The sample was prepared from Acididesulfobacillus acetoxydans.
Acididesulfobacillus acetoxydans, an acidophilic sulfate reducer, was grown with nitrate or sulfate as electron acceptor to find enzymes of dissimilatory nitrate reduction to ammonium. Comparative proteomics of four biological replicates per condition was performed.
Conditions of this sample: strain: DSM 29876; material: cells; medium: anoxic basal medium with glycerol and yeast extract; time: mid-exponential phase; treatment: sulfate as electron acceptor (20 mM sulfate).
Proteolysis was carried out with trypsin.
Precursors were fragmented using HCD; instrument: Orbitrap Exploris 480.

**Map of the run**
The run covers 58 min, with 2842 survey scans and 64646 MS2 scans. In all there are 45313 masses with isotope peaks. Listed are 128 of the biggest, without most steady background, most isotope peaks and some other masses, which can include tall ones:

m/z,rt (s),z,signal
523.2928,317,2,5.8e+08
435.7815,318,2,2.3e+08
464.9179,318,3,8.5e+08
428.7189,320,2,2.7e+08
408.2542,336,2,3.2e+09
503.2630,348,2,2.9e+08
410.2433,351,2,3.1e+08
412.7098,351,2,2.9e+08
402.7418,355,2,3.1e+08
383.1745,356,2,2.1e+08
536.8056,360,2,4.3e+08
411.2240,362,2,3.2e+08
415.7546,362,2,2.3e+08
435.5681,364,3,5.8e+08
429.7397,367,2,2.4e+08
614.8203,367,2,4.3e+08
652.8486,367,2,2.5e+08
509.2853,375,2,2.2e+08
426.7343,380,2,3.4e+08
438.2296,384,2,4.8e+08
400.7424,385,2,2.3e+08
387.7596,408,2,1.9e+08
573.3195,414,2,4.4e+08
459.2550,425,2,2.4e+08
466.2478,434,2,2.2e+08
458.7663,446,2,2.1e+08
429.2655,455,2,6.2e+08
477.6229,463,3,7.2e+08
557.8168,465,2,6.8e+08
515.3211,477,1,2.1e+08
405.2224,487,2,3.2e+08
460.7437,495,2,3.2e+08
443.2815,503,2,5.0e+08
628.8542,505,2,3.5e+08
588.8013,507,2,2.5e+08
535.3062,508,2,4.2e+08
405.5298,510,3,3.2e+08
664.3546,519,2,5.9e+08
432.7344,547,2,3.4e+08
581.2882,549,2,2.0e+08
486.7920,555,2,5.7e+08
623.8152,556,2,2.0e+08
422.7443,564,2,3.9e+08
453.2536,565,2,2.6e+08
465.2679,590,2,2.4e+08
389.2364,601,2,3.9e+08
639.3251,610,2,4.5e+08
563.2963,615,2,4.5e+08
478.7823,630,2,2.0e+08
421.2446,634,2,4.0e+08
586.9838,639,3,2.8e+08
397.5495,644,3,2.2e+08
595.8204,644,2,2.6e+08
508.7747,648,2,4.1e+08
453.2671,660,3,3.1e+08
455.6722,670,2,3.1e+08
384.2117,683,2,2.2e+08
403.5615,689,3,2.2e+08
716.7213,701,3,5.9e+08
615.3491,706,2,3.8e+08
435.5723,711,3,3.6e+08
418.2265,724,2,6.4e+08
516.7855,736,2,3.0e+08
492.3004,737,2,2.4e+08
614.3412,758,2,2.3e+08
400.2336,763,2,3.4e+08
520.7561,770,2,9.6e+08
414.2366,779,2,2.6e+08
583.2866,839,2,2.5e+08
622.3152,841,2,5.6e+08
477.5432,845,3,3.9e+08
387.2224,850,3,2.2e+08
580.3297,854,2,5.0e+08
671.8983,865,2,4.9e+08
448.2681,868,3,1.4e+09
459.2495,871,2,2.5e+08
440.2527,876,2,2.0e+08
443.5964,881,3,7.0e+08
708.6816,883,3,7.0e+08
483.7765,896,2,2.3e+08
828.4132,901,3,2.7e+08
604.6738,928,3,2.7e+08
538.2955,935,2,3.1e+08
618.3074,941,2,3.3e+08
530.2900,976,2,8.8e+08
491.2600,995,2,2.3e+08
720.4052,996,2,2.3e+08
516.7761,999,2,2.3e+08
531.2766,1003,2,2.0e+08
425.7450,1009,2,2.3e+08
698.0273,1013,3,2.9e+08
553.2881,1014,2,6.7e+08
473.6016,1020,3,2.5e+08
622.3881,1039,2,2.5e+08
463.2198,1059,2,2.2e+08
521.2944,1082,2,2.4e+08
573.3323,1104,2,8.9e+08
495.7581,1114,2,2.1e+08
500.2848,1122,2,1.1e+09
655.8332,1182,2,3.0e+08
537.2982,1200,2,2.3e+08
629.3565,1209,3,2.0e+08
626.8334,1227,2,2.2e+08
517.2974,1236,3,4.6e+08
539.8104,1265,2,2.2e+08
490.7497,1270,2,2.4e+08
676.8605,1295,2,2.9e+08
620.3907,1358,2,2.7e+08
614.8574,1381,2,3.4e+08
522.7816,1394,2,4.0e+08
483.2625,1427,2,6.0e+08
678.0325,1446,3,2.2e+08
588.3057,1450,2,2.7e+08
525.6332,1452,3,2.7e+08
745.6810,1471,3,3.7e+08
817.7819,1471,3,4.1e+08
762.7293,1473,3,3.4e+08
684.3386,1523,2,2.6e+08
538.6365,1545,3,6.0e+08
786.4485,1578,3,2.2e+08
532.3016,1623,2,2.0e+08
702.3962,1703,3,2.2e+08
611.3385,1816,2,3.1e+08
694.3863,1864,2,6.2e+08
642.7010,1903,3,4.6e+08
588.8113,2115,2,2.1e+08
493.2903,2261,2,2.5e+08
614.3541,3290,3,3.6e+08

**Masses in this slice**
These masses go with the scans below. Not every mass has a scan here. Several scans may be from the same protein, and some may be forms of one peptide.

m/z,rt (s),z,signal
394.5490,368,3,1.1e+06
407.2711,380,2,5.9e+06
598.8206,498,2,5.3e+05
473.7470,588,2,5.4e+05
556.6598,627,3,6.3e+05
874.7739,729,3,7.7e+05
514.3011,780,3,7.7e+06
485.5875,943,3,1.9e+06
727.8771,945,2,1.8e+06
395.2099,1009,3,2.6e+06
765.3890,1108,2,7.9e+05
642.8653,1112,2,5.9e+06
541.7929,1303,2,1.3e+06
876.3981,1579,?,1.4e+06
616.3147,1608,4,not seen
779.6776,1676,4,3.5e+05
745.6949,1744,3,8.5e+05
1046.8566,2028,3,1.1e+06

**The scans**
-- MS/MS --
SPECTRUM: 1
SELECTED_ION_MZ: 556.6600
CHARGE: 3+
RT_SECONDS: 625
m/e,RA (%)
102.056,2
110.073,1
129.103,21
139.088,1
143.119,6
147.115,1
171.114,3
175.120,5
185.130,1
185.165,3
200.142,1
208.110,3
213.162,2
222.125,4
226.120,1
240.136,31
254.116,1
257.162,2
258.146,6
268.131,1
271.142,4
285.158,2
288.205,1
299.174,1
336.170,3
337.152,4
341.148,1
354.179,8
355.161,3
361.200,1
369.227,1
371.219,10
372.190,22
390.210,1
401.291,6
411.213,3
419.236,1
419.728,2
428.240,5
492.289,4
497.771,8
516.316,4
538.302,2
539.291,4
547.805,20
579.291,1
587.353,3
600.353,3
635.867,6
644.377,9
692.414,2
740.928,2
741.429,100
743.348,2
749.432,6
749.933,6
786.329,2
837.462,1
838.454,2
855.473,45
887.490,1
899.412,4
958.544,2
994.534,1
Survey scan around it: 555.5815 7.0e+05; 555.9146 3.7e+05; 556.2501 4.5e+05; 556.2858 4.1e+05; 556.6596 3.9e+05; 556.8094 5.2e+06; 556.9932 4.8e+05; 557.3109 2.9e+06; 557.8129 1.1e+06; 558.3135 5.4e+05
Shortlist:
- AVNLALQAQKEQARK - 0.99
Annotated peaks:
741.429	y6-H2O
129.103	y1-H2O
371.219	y6-H2O²⁺
749.933	y13²⁺ iso1
749.432	y13²⁺
143.119	a2
635.867	y11²⁺
171.114	b2
600.353	y10²⁺
257.162	a3
740.928	y13-NH3²⁺
692.414	y12²⁺
285.158	b3
958.544	y8
102.056	imm(E)
147.115	y1
299.174	int. NLA
887.490	y7
268.131	b3-NH3
Likely also present: EKNPGADIIR [z=2] - y1 175.120, b2 258.146, y2 288.205, b3 372.190, y3 401.291, y4 516.316, y5 587.353, y6 644.377, y8 855.473

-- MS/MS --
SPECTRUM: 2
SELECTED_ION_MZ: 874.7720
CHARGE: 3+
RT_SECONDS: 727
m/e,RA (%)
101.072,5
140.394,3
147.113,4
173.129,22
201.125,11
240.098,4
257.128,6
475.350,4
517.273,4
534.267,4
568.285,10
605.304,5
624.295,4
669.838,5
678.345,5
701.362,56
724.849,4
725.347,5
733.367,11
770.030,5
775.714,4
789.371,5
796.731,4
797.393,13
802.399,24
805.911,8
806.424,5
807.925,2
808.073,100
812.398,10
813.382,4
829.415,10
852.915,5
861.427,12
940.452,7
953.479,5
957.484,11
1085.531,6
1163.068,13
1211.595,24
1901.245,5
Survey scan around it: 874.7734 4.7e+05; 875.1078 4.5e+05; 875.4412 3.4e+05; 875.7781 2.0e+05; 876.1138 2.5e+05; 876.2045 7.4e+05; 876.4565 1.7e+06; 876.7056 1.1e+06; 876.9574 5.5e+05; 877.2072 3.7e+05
Shortlist:
- TVPPEMIKQEQQQQQQPSGGQQK - 0.90
Annotated peaks:
701.362	y7
1211.595	y21²⁺
173.129	a2
1163.068	y20²⁺
957.484	y9
201.125	b2
829.415	y8
568.285	b10-H2O²⁺
812.398	y8-NH3
940.452	y9-NH3
1085.531	y10
101.072	imm(Q)
534.267	y10-H2O²⁺
775.714	y20³⁺
517.273	y5
147.113	y1

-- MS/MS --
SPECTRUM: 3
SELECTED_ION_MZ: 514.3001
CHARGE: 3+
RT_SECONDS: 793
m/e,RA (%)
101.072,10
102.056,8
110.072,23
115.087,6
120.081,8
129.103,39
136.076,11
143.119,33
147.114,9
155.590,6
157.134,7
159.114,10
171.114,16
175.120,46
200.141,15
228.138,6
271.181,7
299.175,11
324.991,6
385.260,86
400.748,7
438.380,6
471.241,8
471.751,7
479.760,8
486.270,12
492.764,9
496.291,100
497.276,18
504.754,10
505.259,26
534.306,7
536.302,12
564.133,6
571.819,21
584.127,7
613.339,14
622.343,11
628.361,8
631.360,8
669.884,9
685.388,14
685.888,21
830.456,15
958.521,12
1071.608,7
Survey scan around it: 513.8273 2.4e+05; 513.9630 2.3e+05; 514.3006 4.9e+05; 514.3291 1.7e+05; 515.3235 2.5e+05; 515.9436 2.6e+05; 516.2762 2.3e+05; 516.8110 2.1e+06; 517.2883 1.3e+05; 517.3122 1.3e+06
Shortlist:
- AVNLALQAQKEQAR via the M+1 peak - 0.90
Annotated peaks:
175.120	y1
143.119	a2
571.819	y10²⁺
685.888	y12²⁺ iso1
171.114	b2
830.456	y7
685.388	y12²⁺
613.339	y5-H2O
536.302	y9²⁺
958.521	y8
299.175	int. NLA
101.072	imm(Q)
471.241	y8-NH3²⁺
102.056	imm(E)
628.361	y11²⁺
479.760	y8²⁺
631.360	y5
1071.608	y9

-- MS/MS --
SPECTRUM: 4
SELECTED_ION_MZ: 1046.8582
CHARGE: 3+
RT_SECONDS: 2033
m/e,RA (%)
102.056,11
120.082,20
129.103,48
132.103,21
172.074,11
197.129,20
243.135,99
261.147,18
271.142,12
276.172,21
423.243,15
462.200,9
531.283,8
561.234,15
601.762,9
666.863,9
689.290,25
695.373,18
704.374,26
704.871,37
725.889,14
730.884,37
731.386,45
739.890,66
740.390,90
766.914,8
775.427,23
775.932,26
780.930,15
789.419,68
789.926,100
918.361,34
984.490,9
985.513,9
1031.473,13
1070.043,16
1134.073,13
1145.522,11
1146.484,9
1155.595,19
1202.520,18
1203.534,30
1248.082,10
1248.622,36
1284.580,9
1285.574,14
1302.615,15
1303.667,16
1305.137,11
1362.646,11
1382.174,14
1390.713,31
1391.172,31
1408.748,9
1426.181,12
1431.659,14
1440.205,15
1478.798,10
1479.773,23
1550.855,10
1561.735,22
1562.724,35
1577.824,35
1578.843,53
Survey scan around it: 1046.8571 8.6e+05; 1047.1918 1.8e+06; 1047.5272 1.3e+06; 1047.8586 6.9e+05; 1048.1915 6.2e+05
Shortlist:
- TVVESGRMIAGHLQEVNQATHAMRSGTEK via the M+1 peak - 0.15
- DLPAVGDVNITGIVNVGGFMEYM[Oxidation]VLQNTR - 0.15
- DLPAVGDVNITGIVNVGGFM[Oxidation]EYMVLQNTR - 0.10
Annotated peaks, taking the likeliest candidate:
740.390	b14²⁺
129.103	y1-H2O
731.386	b14-H2O²⁺
1479.773	b14
102.056	imm(E)

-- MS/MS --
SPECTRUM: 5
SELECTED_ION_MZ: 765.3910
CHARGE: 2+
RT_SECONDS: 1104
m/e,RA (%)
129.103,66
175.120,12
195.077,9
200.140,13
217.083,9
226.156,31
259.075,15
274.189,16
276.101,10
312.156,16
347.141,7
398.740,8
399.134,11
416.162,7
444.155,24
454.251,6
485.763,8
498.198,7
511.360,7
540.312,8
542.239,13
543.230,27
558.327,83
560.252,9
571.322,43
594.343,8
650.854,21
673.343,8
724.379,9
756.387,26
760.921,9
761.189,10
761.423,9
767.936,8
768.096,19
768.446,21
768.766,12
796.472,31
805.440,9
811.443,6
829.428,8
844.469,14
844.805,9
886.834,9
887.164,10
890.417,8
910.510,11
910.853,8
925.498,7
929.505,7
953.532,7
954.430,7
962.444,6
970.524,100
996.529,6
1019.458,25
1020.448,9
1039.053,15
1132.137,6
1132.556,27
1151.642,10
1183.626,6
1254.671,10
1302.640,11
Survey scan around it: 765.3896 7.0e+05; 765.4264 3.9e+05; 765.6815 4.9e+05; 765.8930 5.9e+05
Shortlist:
- QM[Oxidation]ANVPSLDPGGTVK - 0.90
Annotated peaks:
970.524	y10
558.327	y6
129.103	y1-H2O
543.230	b5-NH3
756.387	parent-H2O²⁺
444.155	b4-NH3
259.075	b2-NH3
542.239	b5-H2O
276.101	b2
1254.671	y13
560.252	b5
540.312	y6-H2O
485.763	y10²⁺
673.343	y7
347.141	b3
954.430	b9-H2O
1183.626	y12

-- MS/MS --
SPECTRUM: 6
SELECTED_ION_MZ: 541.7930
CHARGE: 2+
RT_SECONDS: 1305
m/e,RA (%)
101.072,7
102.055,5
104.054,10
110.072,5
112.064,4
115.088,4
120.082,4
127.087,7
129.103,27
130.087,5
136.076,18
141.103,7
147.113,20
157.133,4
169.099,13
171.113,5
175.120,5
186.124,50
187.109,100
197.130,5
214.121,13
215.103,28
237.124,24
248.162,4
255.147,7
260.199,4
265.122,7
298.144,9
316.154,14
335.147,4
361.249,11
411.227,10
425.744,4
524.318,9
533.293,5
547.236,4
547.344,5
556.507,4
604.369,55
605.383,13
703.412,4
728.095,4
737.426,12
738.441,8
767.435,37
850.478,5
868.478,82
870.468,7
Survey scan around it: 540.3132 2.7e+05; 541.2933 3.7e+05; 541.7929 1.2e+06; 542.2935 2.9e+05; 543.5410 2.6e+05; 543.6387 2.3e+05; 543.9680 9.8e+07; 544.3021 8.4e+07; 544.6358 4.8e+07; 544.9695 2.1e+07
Shortlist:
- DVTYGSVTLK - 0.99
Annotated peaks:
187.109	a2
868.478	y8
604.369	y6
767.435	y7
215.103	b2
129.103	y1-H2O
237.124	int. TY-CO
147.113	y1
136.076	imm(Y)
316.154	b3
361.249	y3
298.144	b3-H2O
265.122	int. TY
850.478	y8-H2O
547.344	y5
130.087	y1-NH3
260.199	y2
425.744	y8-H2O²⁺

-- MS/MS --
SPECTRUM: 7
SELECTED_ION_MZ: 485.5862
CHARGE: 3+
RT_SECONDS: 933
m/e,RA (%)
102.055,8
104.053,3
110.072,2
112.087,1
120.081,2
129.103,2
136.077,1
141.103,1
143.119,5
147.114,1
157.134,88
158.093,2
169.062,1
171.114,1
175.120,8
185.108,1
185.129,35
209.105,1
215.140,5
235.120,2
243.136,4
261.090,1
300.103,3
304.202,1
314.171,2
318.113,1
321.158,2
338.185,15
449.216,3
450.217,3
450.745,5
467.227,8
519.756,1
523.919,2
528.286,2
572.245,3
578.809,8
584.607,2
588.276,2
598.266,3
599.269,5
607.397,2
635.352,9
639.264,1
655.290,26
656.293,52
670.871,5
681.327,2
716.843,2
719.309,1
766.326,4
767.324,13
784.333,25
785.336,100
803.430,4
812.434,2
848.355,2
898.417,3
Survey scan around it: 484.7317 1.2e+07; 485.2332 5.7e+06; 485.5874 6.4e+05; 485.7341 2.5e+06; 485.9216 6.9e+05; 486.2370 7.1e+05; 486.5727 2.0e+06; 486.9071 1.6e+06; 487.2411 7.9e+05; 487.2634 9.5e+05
Shortlist:
- DRNGEFEPHIIK - 0.90
Annotated peaks:
102.055	imm(E)
572.245	b5
120.081	imm(F)
129.103	y1-H2O
110.072	imm(H)
607.397	y5
848.355	b7
719.309	b6
147.114	y1
112.087	imm(R-NH3)
304.202	y5²⁺
Likely also present: ALEGMEYR [z=2] - y1 175.120, b2 185.129, b3 314.171, y2 338.185, y3 467.227, y4 598.266, y5 655.290, y6 784.333

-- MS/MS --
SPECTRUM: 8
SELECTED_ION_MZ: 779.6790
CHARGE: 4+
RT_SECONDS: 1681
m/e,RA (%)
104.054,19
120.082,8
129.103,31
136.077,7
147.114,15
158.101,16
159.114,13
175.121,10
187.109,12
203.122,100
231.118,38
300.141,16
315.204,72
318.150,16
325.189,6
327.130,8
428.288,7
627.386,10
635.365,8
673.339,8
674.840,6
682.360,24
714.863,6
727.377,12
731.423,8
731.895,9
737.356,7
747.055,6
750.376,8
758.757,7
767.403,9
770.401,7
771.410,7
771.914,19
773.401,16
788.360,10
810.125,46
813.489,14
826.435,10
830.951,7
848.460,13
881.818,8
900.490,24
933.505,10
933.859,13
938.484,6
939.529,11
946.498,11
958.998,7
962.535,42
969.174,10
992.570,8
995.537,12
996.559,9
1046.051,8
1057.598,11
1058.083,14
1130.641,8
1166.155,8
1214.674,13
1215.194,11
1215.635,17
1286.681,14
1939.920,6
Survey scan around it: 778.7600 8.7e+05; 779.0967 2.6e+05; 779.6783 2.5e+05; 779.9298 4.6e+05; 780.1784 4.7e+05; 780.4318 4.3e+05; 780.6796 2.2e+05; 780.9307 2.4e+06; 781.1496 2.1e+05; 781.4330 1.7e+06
Shortlist:
- MVSVGVDPAGPTKDVTYGSVTLKGSQIIPAK - 0.90
Annotated peaks:
203.122	a2
315.204	y3
810.125	y24³⁺
962.535	y29³⁺
231.118	b2
129.103	y1-H2O
900.490	y27³⁺
104.054	imm(M)
1215.635	b25-NH3²⁺
300.141	b3-H2O
318.150	b3
147.114	y1
813.489	y8
848.460	y25³⁺
159.114	int. VS-CO
1214.674	y24²⁺
187.109	int. VS
727.377	b15²⁺
1130.641	y22²⁺
1166.155	y23²⁺
428.288	y4
136.077	imm(Y)

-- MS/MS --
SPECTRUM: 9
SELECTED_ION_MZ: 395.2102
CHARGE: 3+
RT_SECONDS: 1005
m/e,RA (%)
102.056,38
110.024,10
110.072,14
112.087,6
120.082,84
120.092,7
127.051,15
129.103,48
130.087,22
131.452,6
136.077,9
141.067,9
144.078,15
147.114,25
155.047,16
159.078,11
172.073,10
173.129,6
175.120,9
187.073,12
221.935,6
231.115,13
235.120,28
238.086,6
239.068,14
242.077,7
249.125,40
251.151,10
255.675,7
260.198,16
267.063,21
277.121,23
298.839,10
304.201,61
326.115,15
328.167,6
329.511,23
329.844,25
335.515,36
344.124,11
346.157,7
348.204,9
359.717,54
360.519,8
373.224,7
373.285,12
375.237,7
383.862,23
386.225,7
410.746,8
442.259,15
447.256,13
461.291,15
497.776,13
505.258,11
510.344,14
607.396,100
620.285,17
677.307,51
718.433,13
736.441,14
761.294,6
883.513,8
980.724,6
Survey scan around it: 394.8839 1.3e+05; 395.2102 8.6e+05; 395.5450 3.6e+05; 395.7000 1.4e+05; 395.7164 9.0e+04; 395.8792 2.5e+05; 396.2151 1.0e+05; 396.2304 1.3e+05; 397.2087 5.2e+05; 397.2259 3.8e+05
Relative to scan 7, the neutral mass is about 271.13 Da lighter. Recurring here: that scan's y1, y5 and y5²⁺.
Shortlist:
- NGEFEPHIIK - 0.99
Annotated peaks:
607.396	y5
120.082	imm(F)
304.201	y5²⁺
359.717	y6-H2O²⁺
129.103	y1-H2O
249.125	int. EF-CO
102.056	imm(E)
235.120	int. PH
147.114	y1
277.121	int. EF
130.087	y1-NH3
155.047	b2-NH3
260.198	y2
461.291	int. PHII
442.259	y7²⁺
144.078	a2
110.072	imm(H)
736.441	y6
510.344	y4
718.433	y6-H2O
497.776	y8-H2O²⁺
187.073	int. GE
373.285	y3
159.078	int. GE-CO
172.073	b2
251.151	int. HI
348.204	int. PHI
883.513	y7
255.675	y4²⁺

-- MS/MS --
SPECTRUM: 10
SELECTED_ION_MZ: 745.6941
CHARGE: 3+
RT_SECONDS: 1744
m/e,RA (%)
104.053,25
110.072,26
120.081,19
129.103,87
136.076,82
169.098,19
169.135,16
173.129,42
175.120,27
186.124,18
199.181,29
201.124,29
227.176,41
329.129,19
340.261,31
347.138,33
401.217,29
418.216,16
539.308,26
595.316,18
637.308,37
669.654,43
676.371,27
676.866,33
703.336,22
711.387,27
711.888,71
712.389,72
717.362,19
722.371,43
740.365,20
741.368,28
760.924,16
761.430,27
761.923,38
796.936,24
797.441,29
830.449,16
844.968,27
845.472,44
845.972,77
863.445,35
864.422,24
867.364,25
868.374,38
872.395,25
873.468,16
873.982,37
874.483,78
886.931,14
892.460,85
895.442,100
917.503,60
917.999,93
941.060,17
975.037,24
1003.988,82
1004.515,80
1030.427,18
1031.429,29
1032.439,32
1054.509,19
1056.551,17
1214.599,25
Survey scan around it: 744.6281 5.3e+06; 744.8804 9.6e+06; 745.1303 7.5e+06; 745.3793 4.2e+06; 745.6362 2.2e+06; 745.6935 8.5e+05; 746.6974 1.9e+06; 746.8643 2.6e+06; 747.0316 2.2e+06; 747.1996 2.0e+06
Shortlist:
- MTNVPVEMEM[Oxidation]NLLGNDRQK - 0.35
- MTNVPVEM[Oxidation]EMNLLGNDRQK - 0.25
Too few site-determining ions to place the modification firmly.
Annotated peaks, taking the likeliest candidate:
895.442	y15²⁺
129.103	y1-H2O
347.138	b3
104.053	imm(M)
329.129	b3-H2O
717.362	y6
830.449	y7
886.931	y15-NH3²⁺

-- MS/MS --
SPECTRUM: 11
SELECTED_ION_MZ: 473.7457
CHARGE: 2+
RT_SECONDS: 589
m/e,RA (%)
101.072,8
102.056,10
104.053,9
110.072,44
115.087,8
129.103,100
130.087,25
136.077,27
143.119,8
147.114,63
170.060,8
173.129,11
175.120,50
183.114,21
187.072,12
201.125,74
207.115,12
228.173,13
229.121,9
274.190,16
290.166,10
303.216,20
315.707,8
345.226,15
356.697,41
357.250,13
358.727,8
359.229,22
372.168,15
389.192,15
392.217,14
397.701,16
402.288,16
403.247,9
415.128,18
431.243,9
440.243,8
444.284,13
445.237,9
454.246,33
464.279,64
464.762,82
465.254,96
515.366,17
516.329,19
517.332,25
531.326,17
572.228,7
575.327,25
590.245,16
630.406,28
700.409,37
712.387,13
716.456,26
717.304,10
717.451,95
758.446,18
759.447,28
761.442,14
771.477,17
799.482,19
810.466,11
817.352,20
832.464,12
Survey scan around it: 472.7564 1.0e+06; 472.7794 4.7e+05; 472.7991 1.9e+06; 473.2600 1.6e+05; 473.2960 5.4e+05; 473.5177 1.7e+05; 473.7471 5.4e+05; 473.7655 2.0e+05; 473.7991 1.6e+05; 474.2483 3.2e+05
Shortlist:
- YAHMSPLK - 0.99
Annotated peaks:
129.103	y1-H2O
147.114	y1
110.072	imm(H)
356.697	y6²⁺
136.077	imm(Y)
130.087	y1-NH3
575.327	y5
590.245	b5
372.168	b3
392.217	y7²⁺
357.250	y3
444.284	y4
712.387	y6
207.115	a2
104.053	imm(M)
572.228	b5-H2O

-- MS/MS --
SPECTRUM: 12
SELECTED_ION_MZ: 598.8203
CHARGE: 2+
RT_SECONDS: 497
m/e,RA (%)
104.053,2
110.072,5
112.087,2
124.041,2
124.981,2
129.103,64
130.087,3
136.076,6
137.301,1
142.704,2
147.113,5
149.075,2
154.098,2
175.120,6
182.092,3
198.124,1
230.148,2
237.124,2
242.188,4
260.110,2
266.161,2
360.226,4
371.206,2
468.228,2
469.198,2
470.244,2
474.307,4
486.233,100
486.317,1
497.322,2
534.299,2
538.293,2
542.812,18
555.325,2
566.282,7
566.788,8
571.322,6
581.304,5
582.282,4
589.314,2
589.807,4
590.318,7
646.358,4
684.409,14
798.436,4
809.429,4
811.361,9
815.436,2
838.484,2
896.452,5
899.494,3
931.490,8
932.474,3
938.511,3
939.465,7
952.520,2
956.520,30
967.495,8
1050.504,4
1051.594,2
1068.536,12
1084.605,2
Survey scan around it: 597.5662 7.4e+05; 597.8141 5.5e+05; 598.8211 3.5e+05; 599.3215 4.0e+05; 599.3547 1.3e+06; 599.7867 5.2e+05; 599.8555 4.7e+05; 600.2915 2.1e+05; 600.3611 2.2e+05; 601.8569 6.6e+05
Shortlist:
- KTASYGDTVVR - 0.90
Annotated peaks:
1068.536	y10
967.495	y9
590.318	parent-NH3²⁺
571.322	y5-H2O
136.076	imm(Y)
175.120	y1
896.452	y8
589.807	parent-H2O²⁺
646.358	y6
809.429	y7
474.307	y4
230.148	b2
112.087	imm(R-NH3)
Likely also present: LKGTNPNINVK [z=2] - y1 147.113, b2 242.188, y3 360.226, y6 684.409, b8 838.484, y8 899.494, y9 956.520, b10 1051.594

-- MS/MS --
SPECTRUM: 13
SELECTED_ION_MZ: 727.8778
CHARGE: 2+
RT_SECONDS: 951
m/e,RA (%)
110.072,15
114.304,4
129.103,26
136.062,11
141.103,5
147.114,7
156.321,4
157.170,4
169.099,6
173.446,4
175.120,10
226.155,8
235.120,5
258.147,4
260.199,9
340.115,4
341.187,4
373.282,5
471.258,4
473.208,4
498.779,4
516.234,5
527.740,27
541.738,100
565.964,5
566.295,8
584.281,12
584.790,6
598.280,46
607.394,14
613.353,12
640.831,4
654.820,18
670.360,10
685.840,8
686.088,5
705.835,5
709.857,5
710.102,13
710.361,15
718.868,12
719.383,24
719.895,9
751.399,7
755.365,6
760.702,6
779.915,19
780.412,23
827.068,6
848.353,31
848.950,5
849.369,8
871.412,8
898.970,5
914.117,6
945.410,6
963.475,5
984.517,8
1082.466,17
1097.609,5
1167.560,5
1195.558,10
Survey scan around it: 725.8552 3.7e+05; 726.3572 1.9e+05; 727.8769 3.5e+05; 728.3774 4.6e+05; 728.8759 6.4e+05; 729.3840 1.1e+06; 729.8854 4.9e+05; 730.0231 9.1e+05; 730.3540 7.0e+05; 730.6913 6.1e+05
Same neutral mass as scan 7, in a different charge state and at about the same time. Recurring here: scan 7's b7, y1 and y5.
Shortlist:
- DRNGEFEPHIIK - 0.99
Annotated peaks:
541.738	b9²⁺
598.280	b10²⁺
848.353	b7
129.103	y1-H2O
654.820	b11²⁺
1082.466	b9
110.072	imm(H)
607.394	y5
718.868	parent-H2O²⁺
670.360	y11²⁺
1195.558	b10
260.199	y2
147.114	y1
945.410	b8
373.282	y3
235.120	int. PH
1167.560	a10
473.208	b8²⁺

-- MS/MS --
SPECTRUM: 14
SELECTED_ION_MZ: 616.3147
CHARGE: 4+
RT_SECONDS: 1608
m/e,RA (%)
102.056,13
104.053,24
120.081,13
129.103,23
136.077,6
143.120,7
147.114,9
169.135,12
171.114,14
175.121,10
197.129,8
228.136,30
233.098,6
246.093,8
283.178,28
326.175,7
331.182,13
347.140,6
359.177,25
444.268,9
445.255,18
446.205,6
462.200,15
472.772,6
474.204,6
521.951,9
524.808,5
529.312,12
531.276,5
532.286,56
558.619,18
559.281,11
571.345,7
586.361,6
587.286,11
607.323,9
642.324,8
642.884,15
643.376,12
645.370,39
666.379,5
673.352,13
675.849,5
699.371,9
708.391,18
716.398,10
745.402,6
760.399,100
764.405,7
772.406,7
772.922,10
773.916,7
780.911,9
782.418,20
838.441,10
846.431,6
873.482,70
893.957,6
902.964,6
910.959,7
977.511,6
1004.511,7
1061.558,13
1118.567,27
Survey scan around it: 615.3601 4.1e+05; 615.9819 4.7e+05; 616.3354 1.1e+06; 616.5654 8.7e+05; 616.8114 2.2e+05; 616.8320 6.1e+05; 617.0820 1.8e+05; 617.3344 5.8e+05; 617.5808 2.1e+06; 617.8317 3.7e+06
Shortlist:
- MTNVPVEM[Oxidation]EMNLLGNDRQKVK - 0.60
- MTNVPVEMEM[Oxidation]NLLGNDRQKVK - 0.40
Too few site-determining ions to place the modification firmly.
Annotated peaks, taking the likeliest candidate:
104.053	imm(M)
129.103	y1-H2O
708.391	y12²⁺
642.884	y11²⁺
102.056	imm(E)
529.312	y9²⁺
772.922	y13²⁺
147.114	y1
642.324	b6
764.405	y13-NH3²⁺
910.959	y15²⁺
846.431	y14²⁺
446.205	b4
472.772	y8²⁺
347.140	b3
233.098	b2

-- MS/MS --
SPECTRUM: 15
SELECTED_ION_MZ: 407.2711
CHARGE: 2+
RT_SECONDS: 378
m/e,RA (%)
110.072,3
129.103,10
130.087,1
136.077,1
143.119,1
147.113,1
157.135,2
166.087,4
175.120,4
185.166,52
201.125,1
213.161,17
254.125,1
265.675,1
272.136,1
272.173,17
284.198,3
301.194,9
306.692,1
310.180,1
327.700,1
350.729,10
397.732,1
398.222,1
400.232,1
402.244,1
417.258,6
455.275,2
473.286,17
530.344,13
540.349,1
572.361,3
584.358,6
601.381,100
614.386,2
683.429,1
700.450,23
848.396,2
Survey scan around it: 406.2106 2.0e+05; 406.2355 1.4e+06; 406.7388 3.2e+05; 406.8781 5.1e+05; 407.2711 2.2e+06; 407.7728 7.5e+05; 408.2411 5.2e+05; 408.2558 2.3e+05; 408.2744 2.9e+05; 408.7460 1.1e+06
Shortlist:
- IVALNRK - 0.98
Annotated peaks:
601.381	y5
185.166	a2
700.450	y6
213.161	b2
530.344	y4
350.729	y6²⁺
129.103	y1-H2O
301.194	y5²⁺
584.358	y5-NH3
417.258	y3
284.198	b3
455.275	int. ALNR
147.113	y1
130.087	y1-NH3
265.675	y4²⁺
400.232	y3-NH3
683.429	y6-NH3

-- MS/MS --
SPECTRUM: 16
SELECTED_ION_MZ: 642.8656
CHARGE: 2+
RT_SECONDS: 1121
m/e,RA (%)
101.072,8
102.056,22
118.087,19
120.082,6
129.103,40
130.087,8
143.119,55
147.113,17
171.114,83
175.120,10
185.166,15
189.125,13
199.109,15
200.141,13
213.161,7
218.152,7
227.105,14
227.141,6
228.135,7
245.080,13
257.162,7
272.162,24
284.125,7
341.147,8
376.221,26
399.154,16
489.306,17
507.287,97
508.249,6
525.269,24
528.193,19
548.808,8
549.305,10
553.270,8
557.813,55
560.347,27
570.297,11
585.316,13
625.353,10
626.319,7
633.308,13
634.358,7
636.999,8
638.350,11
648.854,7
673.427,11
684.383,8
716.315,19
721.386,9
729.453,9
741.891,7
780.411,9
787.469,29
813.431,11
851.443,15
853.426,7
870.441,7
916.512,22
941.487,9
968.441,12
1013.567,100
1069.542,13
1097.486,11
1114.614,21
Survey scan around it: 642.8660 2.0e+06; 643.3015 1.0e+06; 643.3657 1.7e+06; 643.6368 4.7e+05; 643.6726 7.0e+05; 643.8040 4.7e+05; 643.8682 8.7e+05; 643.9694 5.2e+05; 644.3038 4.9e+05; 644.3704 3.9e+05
Shortlist:
- AVTPENLAITQK - 0.99
Annotated peaks:
1013.567	y9
507.287	y9²⁺
171.114	b2
143.119	a2
557.813	y10²⁺
129.103	y1-H2O
787.469	y7
560.347	y5
376.221	y3
525.269	int. PENLA
272.162	b3
916.512	y8
102.056	imm(E)
1114.614	y10
147.113	y1
489.306	y4
199.109	int. TP
227.105	int. PE
200.141	int. NL-CO
673.427	y6
638.350	int. PENLAI
549.305	y10-H2O²⁺ iso1
341.147	int. PEN
548.808	y10-H2O²⁺
130.087	y1-NH3
101.072	imm(Q)
257.162	y2-H2O
228.135	int. NL

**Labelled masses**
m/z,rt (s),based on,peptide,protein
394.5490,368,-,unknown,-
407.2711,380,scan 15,IVALNRK,Uncharacterized protein (A0A8S0XC10)
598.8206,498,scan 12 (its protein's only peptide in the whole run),KTASYGDTVVR,Phosphatidylethanolamine N-methyltransferase (A0A8S0W9N7) (rests on one peptide)
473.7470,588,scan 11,YAHMSPLK,ATP-dependent DNA helicase RecG (A0A8S0WHJ0)
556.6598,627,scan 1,AVNLALQAQKEQARK,"ABC-type sugar transport system, periplasmic component (A0A8S0W1Q1)"
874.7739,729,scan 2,TVPPEMIKQEQQQQQQPSGGQQK,"ABC-type sugar transport system, periplasmic component (A0A8S0W1Q1)"
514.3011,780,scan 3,AVNLALQAQKEQAR via the M+1 peak,"ABC-type sugar transport system, periplasmic component (A0A8S0W1Q1)"
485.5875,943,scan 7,DRNGEFEPHIIK,Mutator family transposase (A0A8S0WF14)
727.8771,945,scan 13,DRNGEFEPHIIK,Mutator family transposase (A0A8S0WF14)
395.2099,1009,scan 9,NGEFEPHIIK,Mutator family transposase (A0A8S0WF14)
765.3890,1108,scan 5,QM[Oxidation]ANVPSLDPGGTVK,Uncharacterized protein (A0A8S0XC10)
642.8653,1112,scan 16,AVTPENLAITQK,"ABC-type sugar transport system, periplasmic component (A0A8S0W1Q1)"
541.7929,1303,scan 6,DVTYGSVTLK,Uncharacterized protein (A0A8S0XC10)
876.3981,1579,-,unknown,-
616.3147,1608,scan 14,MTNVPVEM[Oxidation]EMNLLGNDRQKVK (site uncertain),Uncharacterized protein (A0A8S0XC10)
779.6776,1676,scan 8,MVSVGVDPAGPTKDVTYGSVTLKGSQIIPAK,Uncharacterized protein (A0A8S0XC10)
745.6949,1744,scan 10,MTNVPVEMEM[Oxidation]NLLGNDRQK (only a guess),"Uncharacterized protein (A0A8S0XC10), if the peptide is right"
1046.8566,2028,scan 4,TVVESGRMIAGHLQEVNQATHAMRSGTEK via the M+1 peak (only a guess),-

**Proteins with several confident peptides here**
- Scans 1, 2, 3 and 16: 4 peptides of ABC-type sugar transport system, periplasmic component (DEACI_0325, A0A8S0W1Q1). These scans cover residues 326-337, 342-356 and 448-470 of its 489 residues.
- Scans 5, 6, 8, 14 and 15: 5 peptides of Uncharacterized protein (DEACI_2526, A0A8S0XC10). These scans cover residues 4-10, 49-79 and 95-130 of its 187 residues. Scan 10 may belong here too.
- Scans 7, 9 and 13: 2 peptides of Mutator family transposase (DEACI_1235, A0A8S0WF14). These scans cover residues 84-95 of its 403 residues.